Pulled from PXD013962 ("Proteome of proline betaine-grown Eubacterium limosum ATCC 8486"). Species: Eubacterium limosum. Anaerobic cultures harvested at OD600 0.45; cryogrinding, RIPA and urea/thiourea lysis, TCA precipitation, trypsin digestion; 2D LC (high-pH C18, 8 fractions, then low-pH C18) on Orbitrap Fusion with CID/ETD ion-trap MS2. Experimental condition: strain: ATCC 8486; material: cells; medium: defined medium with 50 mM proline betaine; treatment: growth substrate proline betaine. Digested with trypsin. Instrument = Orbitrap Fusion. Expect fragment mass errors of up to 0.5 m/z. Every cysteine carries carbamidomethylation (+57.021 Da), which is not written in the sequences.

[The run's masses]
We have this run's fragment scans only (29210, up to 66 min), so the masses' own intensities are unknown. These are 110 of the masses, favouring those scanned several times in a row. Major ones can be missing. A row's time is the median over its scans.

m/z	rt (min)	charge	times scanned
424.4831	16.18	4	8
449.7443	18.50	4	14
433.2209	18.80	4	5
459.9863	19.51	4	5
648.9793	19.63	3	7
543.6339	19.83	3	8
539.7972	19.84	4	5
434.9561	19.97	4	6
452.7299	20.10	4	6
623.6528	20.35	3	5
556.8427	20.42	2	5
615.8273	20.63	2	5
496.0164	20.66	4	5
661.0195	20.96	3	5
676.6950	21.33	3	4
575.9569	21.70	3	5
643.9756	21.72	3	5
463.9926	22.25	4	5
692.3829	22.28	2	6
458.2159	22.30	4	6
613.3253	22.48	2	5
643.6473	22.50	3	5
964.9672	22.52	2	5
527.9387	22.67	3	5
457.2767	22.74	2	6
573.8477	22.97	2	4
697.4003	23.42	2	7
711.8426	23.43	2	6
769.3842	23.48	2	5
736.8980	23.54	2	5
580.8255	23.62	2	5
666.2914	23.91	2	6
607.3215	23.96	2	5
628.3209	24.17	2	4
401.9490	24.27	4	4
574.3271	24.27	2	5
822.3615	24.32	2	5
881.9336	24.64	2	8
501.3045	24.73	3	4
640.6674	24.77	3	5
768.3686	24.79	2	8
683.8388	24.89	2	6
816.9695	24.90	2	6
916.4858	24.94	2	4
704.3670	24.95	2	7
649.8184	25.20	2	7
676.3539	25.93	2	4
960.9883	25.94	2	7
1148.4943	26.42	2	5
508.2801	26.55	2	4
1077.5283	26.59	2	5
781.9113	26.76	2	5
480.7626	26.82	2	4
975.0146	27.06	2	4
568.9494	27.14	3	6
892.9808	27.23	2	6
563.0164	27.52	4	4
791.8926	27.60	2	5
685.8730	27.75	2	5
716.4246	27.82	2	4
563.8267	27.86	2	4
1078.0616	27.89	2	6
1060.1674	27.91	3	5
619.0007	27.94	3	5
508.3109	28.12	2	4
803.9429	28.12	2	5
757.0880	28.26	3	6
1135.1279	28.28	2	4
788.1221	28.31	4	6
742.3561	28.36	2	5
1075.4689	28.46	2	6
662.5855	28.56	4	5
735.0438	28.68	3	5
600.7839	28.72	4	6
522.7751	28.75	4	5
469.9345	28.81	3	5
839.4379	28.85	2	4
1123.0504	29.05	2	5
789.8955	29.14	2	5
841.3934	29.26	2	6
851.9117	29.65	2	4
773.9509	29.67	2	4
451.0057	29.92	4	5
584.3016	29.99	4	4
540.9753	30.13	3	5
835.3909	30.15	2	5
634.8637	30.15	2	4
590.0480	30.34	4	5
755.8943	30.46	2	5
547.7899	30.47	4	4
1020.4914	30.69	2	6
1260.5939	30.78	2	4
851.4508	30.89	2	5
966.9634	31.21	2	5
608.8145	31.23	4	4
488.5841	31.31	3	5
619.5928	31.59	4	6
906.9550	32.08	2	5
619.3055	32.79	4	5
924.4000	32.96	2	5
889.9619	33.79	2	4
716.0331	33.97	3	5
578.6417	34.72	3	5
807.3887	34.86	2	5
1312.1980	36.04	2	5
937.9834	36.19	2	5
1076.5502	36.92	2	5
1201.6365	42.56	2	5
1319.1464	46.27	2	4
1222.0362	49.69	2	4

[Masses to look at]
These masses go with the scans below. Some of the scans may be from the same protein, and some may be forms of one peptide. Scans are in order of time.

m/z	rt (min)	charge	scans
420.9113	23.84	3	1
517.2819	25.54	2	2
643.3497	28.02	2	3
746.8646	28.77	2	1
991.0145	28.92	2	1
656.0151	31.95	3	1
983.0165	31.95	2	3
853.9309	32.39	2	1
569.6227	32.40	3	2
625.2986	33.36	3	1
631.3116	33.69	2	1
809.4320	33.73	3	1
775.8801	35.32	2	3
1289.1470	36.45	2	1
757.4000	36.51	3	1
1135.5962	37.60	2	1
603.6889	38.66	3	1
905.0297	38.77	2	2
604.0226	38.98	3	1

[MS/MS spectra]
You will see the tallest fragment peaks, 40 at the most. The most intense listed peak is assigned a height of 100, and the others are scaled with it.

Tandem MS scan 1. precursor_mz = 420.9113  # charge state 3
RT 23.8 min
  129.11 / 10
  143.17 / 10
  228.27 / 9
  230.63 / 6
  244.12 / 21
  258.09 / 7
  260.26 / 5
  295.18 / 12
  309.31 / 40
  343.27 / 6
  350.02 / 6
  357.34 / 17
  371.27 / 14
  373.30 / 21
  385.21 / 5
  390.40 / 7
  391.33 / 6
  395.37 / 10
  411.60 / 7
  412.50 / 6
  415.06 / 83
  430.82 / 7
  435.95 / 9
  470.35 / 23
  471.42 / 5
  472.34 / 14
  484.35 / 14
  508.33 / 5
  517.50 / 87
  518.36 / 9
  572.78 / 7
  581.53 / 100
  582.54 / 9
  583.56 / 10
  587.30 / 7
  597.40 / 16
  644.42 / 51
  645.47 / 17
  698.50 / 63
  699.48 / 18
Putative peptide: VKYPEGDVLLK
Assignment confidence: near certain
Assigned peaks: 129.11 (y1-H2O) | 228.27 (b2) | 260.26 (y2) | 309.31 (b5^2+) | 373.30 (y3) | 395.37 (b7^2+) | 415.06 (precursor-H2O^3+) | 435.95 (y8^2+ or b8-H2O^2+) | 470.35 (b4-H2O) | 471.42 (b4-H2O isotope) | 472.34 (y4) | 508.33 (y9-H2O^2+) | 517.50 (y9^2+) | 581.53 (y10^2+) | 587.30 (y5) | 644.42 (y6) | 645.47 (y6 isotope)

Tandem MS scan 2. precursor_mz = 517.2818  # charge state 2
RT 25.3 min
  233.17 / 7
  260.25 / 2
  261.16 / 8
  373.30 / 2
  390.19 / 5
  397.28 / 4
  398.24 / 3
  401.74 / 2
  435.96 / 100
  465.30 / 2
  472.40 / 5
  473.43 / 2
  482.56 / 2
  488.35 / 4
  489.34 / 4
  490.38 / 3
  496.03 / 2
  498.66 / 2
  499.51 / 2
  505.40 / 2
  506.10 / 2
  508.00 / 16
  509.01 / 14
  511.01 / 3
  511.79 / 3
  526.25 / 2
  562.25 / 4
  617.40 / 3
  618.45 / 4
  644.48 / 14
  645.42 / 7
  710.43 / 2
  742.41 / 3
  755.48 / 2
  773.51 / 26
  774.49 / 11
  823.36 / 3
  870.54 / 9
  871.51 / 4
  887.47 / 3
Relative to scan 1, the neutral mass is about 227.16 Da lighter. Shared peaks include that scan's y2, y3, y4 and y6.
Putative peptide: YPEGDVLLK
Assignment confidence: near certain
Assigned peaks: 233.17 (a2) | 260.25 (y2) | 261.16 (b2) | 373.30 (y3) | 390.19 (b3) | 435.96 (y8^2+) | 472.40 (y4) | 473.43 (y4 isotope) | 508.00 (precursor-H2O^2+) | 562.25 (b5) | 644.48 (y6) | 645.42 (y6 isotope) | 755.48 (y7-H2O) | 773.51 (y7) | 870.54 (y8) | 871.51 (y8 isotope) | 887.47 (b8)

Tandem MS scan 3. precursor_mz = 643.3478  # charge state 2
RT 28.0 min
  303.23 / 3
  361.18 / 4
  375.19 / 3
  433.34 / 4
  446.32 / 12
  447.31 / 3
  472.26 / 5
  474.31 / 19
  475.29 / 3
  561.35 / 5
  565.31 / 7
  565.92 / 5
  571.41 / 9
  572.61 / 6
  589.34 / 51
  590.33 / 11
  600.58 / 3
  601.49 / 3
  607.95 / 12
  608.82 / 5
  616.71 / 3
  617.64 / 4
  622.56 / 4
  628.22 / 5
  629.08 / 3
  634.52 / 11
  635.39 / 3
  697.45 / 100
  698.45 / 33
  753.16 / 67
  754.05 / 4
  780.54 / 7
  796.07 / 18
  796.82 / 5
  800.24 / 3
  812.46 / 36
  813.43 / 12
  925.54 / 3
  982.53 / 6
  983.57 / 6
Putative peptide: VGFGIDPPTVQR
Assignment confidence: near certain
Assigned peaks: 303.23 (y2) | 361.18 (b4) | 446.32 (a5) | 474.31 (b5) | 475.29 (b5 isotope) | 561.35 (a6) | 565.31 (y10^2+) | 571.41 (b6-H2O) | 589.34 (b6) | 590.33 (b6 isotope) | 634.52 (precursor-H2O^2+) | 697.45 (y6) | 698.45 (y6 isotope) | 812.46 (y7) | 813.43 (y7 isotope) | 925.54 (y8) | 982.53 (y9) | 983.57 (b10)

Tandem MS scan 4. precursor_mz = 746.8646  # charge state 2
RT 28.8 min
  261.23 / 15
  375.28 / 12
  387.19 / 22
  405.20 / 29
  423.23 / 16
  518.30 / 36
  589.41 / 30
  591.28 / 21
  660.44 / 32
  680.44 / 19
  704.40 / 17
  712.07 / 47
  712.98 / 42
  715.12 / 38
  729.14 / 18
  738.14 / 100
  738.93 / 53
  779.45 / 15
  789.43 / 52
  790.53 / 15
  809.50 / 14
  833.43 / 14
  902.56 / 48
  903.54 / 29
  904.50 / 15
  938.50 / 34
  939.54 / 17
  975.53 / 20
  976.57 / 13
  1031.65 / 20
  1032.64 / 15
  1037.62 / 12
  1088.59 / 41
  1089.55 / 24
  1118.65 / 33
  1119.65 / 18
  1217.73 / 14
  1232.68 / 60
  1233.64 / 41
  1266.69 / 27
Putative peptide: M[Oxidation]LNSEIEAAIEEK
Assignment confidence: near certain
Assigned peaks: 261.23 (b2) | 375.28 (b3) | 387.19 (y3-H2O) | 405.20 (y3) | 518.30 (y4) | 589.41 (y5) | 591.28 (b5) | 660.44 (y6) | 704.40 (b6) | 738.14 (precursor-H2O^2+) | 789.43 (y7) | 790.53 (y7 isotope) | 833.43 (b7) | 902.56 (y8) | 903.54 (y8 isotope) | 904.50 (b8) | 975.53 (b9) | 976.57 (b9 isotope) | 1031.65 (y9) | 1032.64 (y9 isotope) | 1088.59 (b10) | 1089.55 (b10 isotope) | 1118.65 (y10) | 1119.65 (y10 isotope) | 1217.73 (b11) | 1232.68 (y11) | 1233.64 (y11 isotope)

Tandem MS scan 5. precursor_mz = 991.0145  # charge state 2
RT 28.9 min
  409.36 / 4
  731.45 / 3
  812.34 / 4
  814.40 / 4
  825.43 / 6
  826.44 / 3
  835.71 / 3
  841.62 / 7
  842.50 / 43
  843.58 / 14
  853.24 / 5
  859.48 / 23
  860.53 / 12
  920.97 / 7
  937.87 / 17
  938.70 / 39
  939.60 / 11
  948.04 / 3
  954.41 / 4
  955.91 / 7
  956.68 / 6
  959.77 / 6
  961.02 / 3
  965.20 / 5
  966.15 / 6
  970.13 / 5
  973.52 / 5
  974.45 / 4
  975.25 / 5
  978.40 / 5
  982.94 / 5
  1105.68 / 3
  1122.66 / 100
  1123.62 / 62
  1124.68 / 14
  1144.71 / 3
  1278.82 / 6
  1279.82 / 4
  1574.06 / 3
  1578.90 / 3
Putative peptide: YLLNAQGVPPM[Oxidation]GTTIAYR
Assignment confidence: very likely
Assigned peaks: 409.36 (y3) | 841.62 (b8-H2O) | 842.50 (b8-NH3) | 843.58 (b8-NH3 isotope) | 853.24 (y16^2+) | 859.48 (b8) | 860.53 (b8 isotope) | 938.70 (b9-H2O) | 1105.68 (y10-NH3) | 1122.66 (y10) | 1123.62 (y10 isotope) | 1278.82 (y12) | 1279.82 (y12 isotope) | 1574.06 (y15-H2O)

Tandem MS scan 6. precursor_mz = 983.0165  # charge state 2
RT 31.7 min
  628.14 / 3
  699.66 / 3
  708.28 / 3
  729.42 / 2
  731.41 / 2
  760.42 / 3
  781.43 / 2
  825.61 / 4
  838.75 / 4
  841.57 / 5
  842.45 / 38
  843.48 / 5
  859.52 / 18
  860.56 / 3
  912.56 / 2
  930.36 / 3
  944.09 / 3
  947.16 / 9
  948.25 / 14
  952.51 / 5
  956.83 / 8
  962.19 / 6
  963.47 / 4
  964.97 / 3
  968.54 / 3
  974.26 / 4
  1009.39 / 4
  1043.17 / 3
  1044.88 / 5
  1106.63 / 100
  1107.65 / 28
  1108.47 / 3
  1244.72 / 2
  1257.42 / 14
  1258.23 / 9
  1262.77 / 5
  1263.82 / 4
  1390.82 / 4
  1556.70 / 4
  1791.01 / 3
Against scan 5, the neutral mass is about 16.00 Da lighter. Shared peaks include scan 5's b8. Moved by the same mass: that scan's y10 to 1106.63, y12 to 1262.77.
Putative peptide: YLLNAQGVPPMGTTIAYR
Assignment confidence: near certain
Assigned peaks: 731.41 (y14^2+) | 760.42 (b7) | 781.43 (y7) | 841.57 (b8-H2O) | 842.45 (b8-NH3) | 843.48 (b8-NH3 isotope) | 859.52 (b8) | 860.56 (b8 isotope) | 912.56 (y8) | 974.26 (precursor-H2O^2+) | 1009.39 (y9) | 1106.63 (y10) | 1107.65 (y10 isotope) | 1244.72 (y12-H2O) | 1262.77 (y12) | 1263.82 (y12 isotope) | 1390.82 (y13) | 1556.70 (b15) | 1791.01 (b17)

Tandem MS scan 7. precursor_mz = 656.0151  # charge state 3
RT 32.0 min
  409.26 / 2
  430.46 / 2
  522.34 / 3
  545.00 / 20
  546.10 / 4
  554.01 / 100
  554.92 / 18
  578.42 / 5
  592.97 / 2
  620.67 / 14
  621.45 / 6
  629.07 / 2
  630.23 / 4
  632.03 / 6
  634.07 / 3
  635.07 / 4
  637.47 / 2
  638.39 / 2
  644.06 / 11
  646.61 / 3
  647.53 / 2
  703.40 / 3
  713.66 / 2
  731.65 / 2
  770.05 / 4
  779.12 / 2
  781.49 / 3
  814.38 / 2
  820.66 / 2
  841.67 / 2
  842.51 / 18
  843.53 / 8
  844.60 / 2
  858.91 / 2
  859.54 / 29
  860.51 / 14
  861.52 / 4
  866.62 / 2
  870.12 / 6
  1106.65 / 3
Putative peptide: YLLNAQGVPPMGTTIAYR at M+1
Assignment confidence: very likely
Assigned peaks: 409.26 (y3) | 522.34 (y4) | 545.00 (y10-H2O^2+) | 554.01 (y10^2+) | 632.03 (y12^2+) | 703.40 (b6) | 770.05 (b15-H2O^2+) | 781.49 (y7) | 842.51 (b8-NH3) | 843.53 (b8-NH3 isotope) | 859.54 (b8) | 860.51 (b8 isotope) | 1106.65 (y10)

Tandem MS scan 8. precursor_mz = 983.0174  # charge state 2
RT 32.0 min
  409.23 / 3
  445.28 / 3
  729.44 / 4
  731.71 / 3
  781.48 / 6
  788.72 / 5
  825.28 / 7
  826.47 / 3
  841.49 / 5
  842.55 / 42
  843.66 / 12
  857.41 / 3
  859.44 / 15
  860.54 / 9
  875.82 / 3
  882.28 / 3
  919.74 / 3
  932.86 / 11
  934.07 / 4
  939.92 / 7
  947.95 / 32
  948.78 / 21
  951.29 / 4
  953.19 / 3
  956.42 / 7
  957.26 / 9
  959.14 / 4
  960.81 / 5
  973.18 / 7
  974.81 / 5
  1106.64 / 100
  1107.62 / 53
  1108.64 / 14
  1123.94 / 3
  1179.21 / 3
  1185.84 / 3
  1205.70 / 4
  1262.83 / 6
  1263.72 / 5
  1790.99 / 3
Same precursor as scan 6 and at about the same time. The peaks in common include that scan's b8, b17, y7, y10, y12 and y14^2+.
Putative peptide: YLLNAQGVPPMGTTIAYR
Assignment confidence: near certain
Assigned peaks: 409.23 (y3) | 731.71 (y14^2+) | 781.48 (y7) | 788.72 (y15^2+) | 841.49 (b8-H2O) | 842.55 (b8-NH3) | 843.66 (b8-NH3 isotope) | 859.44 (b8) | 860.54 (b8 isotope) | 1106.64 (y10) | 1107.62 (y10 isotope) | 1205.70 (y11) | 1262.83 (y12) | 1263.72 (y12 isotope) | 1790.99 (b17)

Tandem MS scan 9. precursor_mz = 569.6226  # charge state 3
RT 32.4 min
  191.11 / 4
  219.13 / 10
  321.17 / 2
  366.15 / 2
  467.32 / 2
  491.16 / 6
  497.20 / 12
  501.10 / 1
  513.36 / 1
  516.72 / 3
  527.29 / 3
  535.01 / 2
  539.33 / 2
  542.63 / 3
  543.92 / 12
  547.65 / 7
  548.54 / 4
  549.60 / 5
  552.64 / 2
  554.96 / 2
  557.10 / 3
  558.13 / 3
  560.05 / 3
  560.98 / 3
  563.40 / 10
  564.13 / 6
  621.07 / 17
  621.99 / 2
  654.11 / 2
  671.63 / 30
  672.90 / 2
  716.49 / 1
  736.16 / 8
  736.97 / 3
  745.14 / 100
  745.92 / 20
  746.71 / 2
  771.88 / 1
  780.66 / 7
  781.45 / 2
Putative peptide: FAFTFNYDVEGLKR
Assignment confidence: very likely
Assigned peaks: 191.11 (a2) | 219.13 (b2) | 366.15 (b3) | 467.32 (b4) | 497.20 (y12^3+) | 621.07 (y10^2+) | 671.63 (y11^2+) | 736.16 (y12-H2O^2+) | 745.14 (y12^2+) | 780.66 (y13^2+)

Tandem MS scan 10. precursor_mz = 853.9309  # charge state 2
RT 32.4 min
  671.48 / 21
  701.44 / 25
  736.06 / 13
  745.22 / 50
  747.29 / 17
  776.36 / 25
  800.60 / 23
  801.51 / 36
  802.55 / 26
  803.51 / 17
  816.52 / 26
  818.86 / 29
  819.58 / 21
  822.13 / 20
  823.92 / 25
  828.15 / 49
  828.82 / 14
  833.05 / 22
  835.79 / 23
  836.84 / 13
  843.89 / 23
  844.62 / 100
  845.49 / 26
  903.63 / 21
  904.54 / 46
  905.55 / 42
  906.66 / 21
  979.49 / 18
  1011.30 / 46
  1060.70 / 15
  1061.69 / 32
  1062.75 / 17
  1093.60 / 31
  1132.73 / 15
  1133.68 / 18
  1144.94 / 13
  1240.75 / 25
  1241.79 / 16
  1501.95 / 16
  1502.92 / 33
Putative peptide: FAFTFNYDVEGLKR
Assignment confidence: near certain
Assigned peaks: 671.48 (y11^2+) | 701.44 (y6) | 745.22 (y12^2+) | 816.52 (y7) | 844.62 (precursor-H2O^2+) | 979.49 (y8) | 1093.60 (y9) | 1240.75 (y10) | 1241.79 (y10 isotope)

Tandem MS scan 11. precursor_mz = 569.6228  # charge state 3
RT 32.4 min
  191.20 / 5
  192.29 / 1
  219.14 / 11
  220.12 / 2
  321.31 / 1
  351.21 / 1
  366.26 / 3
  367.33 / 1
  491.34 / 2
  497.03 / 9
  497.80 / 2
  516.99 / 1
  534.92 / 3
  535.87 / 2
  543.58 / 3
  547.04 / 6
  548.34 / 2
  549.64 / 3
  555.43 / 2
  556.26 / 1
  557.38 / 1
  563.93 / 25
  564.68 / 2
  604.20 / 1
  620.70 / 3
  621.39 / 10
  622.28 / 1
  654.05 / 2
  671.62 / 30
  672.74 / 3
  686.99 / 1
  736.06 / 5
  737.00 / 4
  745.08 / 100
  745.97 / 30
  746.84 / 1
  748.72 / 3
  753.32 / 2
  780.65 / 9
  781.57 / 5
The same precursor as scan 9 and at about the same time. Recurring here: scan 9's b2, b3, y10^2+, y11^2+, y12^2+, y12^3+ and y13^2+.
Putative peptide: FAFTFNYDVEGLKR
Assignment confidence: very likely
Assigned peaks: 191.20 (a2) | 219.14 (b2) | 366.26 (b3) | 497.03 (y12^3+) | 563.93 (precursor-H2O^3+) | 620.70 (y10^2+) | 671.62 (y11^2+) | 736.06 (y12-H2O^2+) | 745.08 (y12^2+) | 780.65 (y13^2+)

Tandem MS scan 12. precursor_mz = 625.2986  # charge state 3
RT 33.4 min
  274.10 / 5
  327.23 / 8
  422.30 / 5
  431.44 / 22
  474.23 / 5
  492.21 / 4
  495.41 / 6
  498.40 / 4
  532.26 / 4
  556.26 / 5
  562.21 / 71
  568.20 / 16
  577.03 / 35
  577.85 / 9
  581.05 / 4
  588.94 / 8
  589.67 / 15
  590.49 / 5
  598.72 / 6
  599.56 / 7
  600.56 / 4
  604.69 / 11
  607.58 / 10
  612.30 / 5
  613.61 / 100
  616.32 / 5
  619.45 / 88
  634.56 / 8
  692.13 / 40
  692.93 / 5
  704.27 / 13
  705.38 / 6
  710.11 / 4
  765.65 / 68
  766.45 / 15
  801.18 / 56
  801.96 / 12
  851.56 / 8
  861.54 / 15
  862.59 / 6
Putative peptide: DGTAFDDYKPMTMILR
Assignment confidence: near certain
Assigned peaks: 274.10 (b3) | 431.44 (y7^2+) | 474.23 (b5-H2O) | 492.21 (b5) | 495.41 (y8^2+) | 532.26 (y4) | 568.20 (y14^3+ or y9-H2O^2+) | 577.03 (y9^2+) | 616.32 (y5-NH3) | 619.45 (precursor-H2O^3+) | 634.56 (y10^2+) | 692.13 (y11^2+) | 704.27 (b7-H2O) | 705.38 (b7-H2O isotope) | 765.65 (y12^2+) | 801.18 (y13^2+) | 851.56 (y14^2+) | 861.54 (y7) | 862.59 (y7 isotope)

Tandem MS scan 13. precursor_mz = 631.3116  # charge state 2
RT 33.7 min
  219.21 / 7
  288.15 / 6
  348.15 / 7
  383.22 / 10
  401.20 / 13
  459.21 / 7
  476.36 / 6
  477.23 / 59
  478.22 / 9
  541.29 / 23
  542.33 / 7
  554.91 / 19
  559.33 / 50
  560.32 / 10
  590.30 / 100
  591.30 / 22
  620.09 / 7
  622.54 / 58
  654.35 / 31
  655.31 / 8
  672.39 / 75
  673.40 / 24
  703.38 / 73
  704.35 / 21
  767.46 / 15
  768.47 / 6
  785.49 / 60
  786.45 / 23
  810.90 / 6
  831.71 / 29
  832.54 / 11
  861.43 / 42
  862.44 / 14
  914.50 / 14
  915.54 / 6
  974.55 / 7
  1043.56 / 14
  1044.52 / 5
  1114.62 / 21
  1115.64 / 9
Putative peptide: GETIGTIIEEAE
Assignment confidence: near certain
Assigned peaks: 219.21 (y2) | 288.15 (b3) | 348.15 (y3) | 383.22 (b4-H2O) | 401.20 (b4) | 459.21 (y4-H2O) | 477.23 (y4) | 478.22 (y4 isotope) | 541.29 (b6-H2O) | 542.33 (b6-H2O isotope) | 559.33 (b6) | 560.32 (b6 isotope) | 590.30 (y5) | 591.30 (y5 isotope) | 622.54 (precursor-H2O^2+) | 654.35 (b7-H2O) | 655.31 (b7-H2O isotope) | 672.39 (b7) | 673.40 (b7 isotope) | 703.38 (y6) | 704.35 (y6 isotope) | 767.46 (b8-H2O) | 785.49 (b8) | 861.43 (y8) | 862.44 (y8 isotope) | 914.50 (b9) | 915.54 (b9 isotope) | 974.55 (y9) | 1043.56 (b10) | 1044.52 (b10 isotope) | 1114.62 (b11) | 1115.64 (b11 isotope)

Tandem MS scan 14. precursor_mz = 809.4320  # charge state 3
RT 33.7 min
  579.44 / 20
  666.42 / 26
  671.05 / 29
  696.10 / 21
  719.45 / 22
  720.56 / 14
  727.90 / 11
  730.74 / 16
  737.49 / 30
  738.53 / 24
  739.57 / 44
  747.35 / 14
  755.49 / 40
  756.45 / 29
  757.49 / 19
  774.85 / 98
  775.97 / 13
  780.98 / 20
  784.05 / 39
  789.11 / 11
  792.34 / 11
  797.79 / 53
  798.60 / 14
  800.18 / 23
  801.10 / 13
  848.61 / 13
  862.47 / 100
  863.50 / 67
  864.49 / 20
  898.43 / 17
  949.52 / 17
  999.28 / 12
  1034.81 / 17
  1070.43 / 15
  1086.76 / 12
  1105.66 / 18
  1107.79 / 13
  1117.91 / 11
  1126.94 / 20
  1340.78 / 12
Putative peptide: RVVIFAAGTGNPFFTTDTTAALR
Assignment confidence: near certain
Assigned peaks: 671.05 (y12^2+) | 727.90 (y13^2+) | 739.57 (b14^2+) | 747.35 (y7) | 780.98 (b15-H2O^2+) | 848.61 (y8) | 898.43 (b9-NH3 or b17^2+) | 949.52 (y9) | 999.28 (b19^2+) | 1034.81 (b20^2+) | 1070.43 (b21^2+) | 1340.78 (y12)

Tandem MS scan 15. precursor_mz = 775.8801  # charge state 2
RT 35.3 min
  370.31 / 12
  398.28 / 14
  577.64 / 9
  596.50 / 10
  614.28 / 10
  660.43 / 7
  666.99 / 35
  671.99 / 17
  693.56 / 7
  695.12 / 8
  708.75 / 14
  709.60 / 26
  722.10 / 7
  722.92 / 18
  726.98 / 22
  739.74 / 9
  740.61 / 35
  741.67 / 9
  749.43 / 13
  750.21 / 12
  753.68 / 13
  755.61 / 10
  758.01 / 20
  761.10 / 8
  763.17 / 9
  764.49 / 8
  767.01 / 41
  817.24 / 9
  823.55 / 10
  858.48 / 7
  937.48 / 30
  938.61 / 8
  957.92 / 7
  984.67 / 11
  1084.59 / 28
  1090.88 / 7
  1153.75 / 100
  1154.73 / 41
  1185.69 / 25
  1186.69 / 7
Against scan 10, this peptide measures about 156.10 Da lighter. Shifted by that mass, divided by the ion's charge: that scan's y7 to 660.43 (y6 here), y8 to 823.55 (y7 here), y9 to 937.48 (y8 here), y10 to 1084.59 (y9 here), y12^2+ to 666.99 (y11^2+ here).
Putative peptide: FAFTFNYDVEGLK
Assignment confidence: near certain
Assigned peaks: 596.50 (b5-H2O) | 614.28 (b5) | 660.43 (y6) | 666.99 (y11^2+) | 693.56 (y12-H2O^2+) | 767.01 (precursor-H2O^2+) | 823.55 (y7) | 937.48 (y8) | 938.61 (y8 isotope) | 1084.59 (y9) | 1185.69 (y10) | 1186.69 (y10 isotope)

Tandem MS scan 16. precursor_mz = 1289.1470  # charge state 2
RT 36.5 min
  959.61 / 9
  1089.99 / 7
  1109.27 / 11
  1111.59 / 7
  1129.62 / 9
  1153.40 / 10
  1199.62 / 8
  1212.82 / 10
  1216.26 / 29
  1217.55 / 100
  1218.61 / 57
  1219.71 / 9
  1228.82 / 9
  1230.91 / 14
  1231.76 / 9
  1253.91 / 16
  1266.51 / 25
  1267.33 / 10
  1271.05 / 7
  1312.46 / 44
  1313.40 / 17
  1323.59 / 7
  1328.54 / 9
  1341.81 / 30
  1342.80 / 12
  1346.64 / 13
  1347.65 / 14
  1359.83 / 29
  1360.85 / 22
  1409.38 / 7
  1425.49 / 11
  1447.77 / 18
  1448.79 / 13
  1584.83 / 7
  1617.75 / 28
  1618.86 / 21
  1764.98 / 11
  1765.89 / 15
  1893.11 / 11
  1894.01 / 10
Putative peptide: no peptide assigned

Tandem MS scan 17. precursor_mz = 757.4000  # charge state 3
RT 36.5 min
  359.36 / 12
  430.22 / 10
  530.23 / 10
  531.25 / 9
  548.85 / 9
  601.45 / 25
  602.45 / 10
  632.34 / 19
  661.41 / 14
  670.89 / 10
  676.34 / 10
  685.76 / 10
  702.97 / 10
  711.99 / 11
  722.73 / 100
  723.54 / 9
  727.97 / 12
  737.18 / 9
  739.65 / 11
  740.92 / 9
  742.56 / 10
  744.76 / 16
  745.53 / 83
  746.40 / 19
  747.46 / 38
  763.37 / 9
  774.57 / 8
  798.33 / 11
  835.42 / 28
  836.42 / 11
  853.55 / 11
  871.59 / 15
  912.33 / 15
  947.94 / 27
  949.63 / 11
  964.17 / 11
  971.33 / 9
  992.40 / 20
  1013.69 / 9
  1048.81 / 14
Against scan 14, this peptide measures about 156.10 Da lighter. The peaks in common include that scan's y7, y9, y12^2+ and y13^2+. Moved by the same mass, divided by the ion's charge: scan 14's b14^2+ to 661.41 (b13^2+ here), b21^2+ to 992.40 (b20^2+ here).
Putative peptide: VVIFAAGTGNPFFTTDTTAALR
Assignment confidence: near certain
Assigned peaks: 359.36 (y3) | 430.22 (y4) | 530.23 (b5) | 548.85 (y10^2+) | 601.45 (b6) | 602.45 (b6 isotope) | 632.34 (y6) | 661.41 (b13^2+) | 670.89 (y12^2+) | 702.97 (b14-H2O^2+) | 711.99 (b14^2+) | 727.97 (y13^2+) | 747.46 (y7) | 835.42 (y16^2+) | 949.63 (y9) | 992.40 (b20^2+) | 1048.81 (b21^2+)

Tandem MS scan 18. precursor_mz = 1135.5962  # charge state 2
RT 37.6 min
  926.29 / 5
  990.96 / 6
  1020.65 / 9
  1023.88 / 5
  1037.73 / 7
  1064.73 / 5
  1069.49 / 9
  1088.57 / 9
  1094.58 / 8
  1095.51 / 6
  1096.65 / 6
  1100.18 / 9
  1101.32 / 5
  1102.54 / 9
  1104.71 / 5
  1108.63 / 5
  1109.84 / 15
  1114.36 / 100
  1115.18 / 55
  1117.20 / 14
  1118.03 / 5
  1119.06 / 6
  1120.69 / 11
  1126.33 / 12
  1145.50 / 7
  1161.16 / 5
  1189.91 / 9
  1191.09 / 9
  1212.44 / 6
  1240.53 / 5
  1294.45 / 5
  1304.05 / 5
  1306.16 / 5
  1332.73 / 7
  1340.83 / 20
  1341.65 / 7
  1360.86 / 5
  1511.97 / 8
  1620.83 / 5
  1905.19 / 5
Putative peptide: VVIFAAGTGNPFFTTDTTAALR
Assignment confidence: toss-up
Assigned peaks: 1096.65 (y10) | 1340.83 (y12) | 1341.65 (y12 isotope) | 1511.97 (y14) | 1620.83 (b16-H2O)

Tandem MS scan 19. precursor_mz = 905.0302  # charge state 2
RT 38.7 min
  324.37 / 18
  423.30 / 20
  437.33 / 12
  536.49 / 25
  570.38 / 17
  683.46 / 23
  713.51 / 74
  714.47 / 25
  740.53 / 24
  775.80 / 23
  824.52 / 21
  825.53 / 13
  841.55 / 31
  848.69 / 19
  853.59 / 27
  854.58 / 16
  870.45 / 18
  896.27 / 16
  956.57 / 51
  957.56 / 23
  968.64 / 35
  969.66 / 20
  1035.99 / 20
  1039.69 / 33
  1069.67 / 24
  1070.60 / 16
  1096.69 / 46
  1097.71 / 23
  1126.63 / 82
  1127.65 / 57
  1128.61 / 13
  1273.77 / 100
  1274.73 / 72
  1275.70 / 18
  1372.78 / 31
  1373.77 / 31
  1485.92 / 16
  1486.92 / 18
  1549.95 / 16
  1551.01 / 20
Putative peptide: IPILVFGLDQPENILK
Assignment confidence: near certain
Assigned peaks: 324.37 (b3) | 437.33 (b4) | 536.49 (b5) | 683.46 (b6) | 713.51 (y6) | 714.47 (y6 isotope) | 740.53 (b7) | 824.52 (y7-NH3) | 825.53 (y7-NH3 isotope) | 841.55 (y7) | 848.69 (y15^2+) | 853.59 (b8) | 854.58 (b8 isotope) | 896.27 (precursor-H2O^2+) | 956.57 (y8) | 957.56 (y8 isotope) | 968.64 (b9) | 969.66 (b9 isotope) | 1069.67 (y9) | 1070.60 (y9 isotope) | 1096.69 (b10) | 1097.71 (b10 isotope) | 1126.63 (y10) | 1127.65 (y10 isotope) | 1273.77 (y11) | 1274.73 (y11 isotope) | 1372.78 (y12) | 1373.77 (y12 isotope) | 1485.92 (y13) | 1486.92 (y13 isotope) | 1549.95 (b14)

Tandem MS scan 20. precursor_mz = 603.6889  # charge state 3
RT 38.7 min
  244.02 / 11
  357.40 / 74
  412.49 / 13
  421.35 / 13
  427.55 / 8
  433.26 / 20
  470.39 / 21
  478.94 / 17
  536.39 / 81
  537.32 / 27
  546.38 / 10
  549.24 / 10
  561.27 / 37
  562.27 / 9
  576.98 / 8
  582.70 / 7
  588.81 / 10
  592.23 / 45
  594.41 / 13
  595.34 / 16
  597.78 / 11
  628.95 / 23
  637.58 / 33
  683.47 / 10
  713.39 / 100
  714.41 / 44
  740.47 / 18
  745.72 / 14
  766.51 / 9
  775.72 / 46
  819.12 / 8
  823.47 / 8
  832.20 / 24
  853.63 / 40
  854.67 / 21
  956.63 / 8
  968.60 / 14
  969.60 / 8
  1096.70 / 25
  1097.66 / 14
Same neutral mass as scan 19, in a different charge state and at about the same time. The peaks in common include scan 19's b5, b6, b7, b8, b9, b10, y6 and y8.
Putative peptide: IPILVFGLDQPENILK
Assignment confidence: very likely
Assigned peaks: 357.40 (y6^2+) | 421.35 (y7^2+) | 427.55 (b8^2+) | 478.94 (y8^2+) | 536.39 (b5) | 537.32 (b5 isotope) | 549.24 (b10^2+) | 637.58 (y11^2+) | 683.47 (b6) | 713.39 (y6) | 714.41 (y6 isotope) | 740.47 (b7) | 766.51 (b14-H2O^2+) | 775.72 (b14^2+) | 832.20 (b15^2+) | 853.63 (b8) | 854.67 (b8 isotope) | 956.63 (y8) | 968.60 (b9) | 969.60 (b9 isotope) | 1096.70 (b10) | 1097.66 (b10 isotope)

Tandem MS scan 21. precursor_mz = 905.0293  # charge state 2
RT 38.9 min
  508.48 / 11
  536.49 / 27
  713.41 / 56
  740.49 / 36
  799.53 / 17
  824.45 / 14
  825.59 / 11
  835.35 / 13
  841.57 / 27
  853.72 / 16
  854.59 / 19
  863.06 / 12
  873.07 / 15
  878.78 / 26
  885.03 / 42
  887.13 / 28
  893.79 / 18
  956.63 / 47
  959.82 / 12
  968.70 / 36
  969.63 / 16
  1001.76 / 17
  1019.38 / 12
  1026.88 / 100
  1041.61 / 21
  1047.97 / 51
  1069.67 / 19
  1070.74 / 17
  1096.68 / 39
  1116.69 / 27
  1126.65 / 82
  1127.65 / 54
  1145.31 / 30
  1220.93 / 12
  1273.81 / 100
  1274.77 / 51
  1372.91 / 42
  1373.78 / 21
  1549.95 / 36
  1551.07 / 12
The same neutral mass as scan 20, at another charge and at about the same time. Shared peaks include that scan's b5, b7, b8, b9, b10, y6 and y8.
Putative peptide: IPILVFGLDQPENILK
Assignment confidence: near certain
Assigned peaks: 508.48 (a5) | 536.49 (b5) | 713.41 (y6) | 740.49 (b7) | 824.45 (y7-NH3) | 841.57 (y7) | 853.72 (b8) | 956.63 (y8) | 968.70 (b9) | 969.63 (b9 isotope) | 1069.67 (y9) | 1096.68 (b10) | 1126.65 (y10) | 1127.65 (y10 isotope) | 1273.81 (y11) | 1274.77 (y11 isotope) | 1372.91 (y12) | 1373.78 (y12 isotope) | 1549.95 (b14) | 1551.07 (b14 isotope)

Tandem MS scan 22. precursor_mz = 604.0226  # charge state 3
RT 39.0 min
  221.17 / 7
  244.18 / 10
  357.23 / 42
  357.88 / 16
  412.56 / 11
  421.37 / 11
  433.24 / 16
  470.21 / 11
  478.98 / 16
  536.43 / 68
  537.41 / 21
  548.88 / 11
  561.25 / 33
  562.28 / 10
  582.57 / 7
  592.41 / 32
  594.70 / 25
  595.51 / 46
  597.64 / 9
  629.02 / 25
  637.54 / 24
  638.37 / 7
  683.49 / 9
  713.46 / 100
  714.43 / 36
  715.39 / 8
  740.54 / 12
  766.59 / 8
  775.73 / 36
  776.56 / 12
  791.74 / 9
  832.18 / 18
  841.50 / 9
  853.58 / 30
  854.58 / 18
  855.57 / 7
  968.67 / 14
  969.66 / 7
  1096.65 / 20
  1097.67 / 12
Putative peptide: IPILVFGLDQPENILK at M+1
Assignment confidence: very likely
Assigned peaks: 244.18 (y4^2+) | 357.23 (y6^2+) | 421.37 (y7^2+) | 478.98 (y8^2+) | 536.43 (b5) | 537.41 (b5 isotope) | 548.88 (b10^2+) | 637.54 (y11^2+) | 683.49 (b6) | 713.46 (y6) | 714.43 (y6 isotope) | 740.54 (b7) | 766.59 (b14-H2O^2+) | 775.73 (b14^2+) | 832.18 (b15^2+) | 841.50 (y7) | 853.58 (b8) | 854.58 (b8 isotope) | 968.67 (b9) | 969.66 (b9 isotope) | 1096.65 (b10) | 1097.67 (b10 isotope)

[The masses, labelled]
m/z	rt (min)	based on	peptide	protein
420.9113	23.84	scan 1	VKYPEGDVLLK	DUF3786 domain-containing protein (A0AAC9QTW6)
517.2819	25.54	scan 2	YPEGDVLLK	DUF3786 domain-containing protein (A0AAC9QTW6)
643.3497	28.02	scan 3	VGFGIDPPTVQR	pyrH
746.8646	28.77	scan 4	M[Oxidation]LNSEIEAAIEEK	DUF3786 domain-containing protein (A0AAC9QTW6)
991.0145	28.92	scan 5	YLLNAQGVPPM[Oxidation]GTTIAYR	DUF3786 domain-containing protein (A0AAC9QTW6)
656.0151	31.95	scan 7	YLLNAQGVPPMGTTIAYR at M+1	DUF3786 domain-containing protein (A0AAC9QTW6)
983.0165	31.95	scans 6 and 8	YLLNAQGVPPMGTTIAYR	DUF3786 domain-containing protein (A0AAC9QTW6)
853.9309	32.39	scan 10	FAFTFNYDVEGLKR	DUF3786 domain-containing protein (A0AAC9QTW6)
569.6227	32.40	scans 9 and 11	FAFTFNYDVEGLKR	DUF3786 domain-containing protein (A0AAC9QTW6)
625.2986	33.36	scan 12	DGTAFDDYKPMTMILR	DUF3786 domain-containing protein (A0AAC9QTW6)
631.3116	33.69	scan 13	GETIGTIIEEAE	pyrH
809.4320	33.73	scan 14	RVVIFAAGTGNPFFTTDTTAALR	pyrH
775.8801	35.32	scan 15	FAFTFNYDVEGLK	DUF3786 domain-containing protein (A0AAC9QTW6)
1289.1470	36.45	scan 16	unknown	-
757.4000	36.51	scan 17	VVIFAAGTGNPFFTTDTTAALR	pyrH
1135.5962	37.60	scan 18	VVIFAAGTGNPFFTTDTTAALR (uncertain)	pyrH, if the peptide is right
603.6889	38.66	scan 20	IPILVFGLDQPENILK	pyrH
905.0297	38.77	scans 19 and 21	IPILVFGLDQPENILK	pyrH
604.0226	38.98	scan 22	IPILVFGLDQPENILK at M+1	pyrH

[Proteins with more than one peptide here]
- Scans 1, 2, 4, 5, 6, 7, 8, 9, 10, 11, 12 and 15: 7 peptides of DUF3786 domain-containing protein (B2M23_08380, A0AAC9QTW6). These scans cover residues 1-13, 61-105 and 125-138 of its 215 residues.
- Scans 3, 13, 14, 17, 19, 20, 21 and 22: 5 peptides of Uridylate kinase (pyrH, A0A0U3FE51). These scans cover residues 21-32, 124-146, 207-222 and 226-237 of its 237 residues. Scan 18 may belong here too.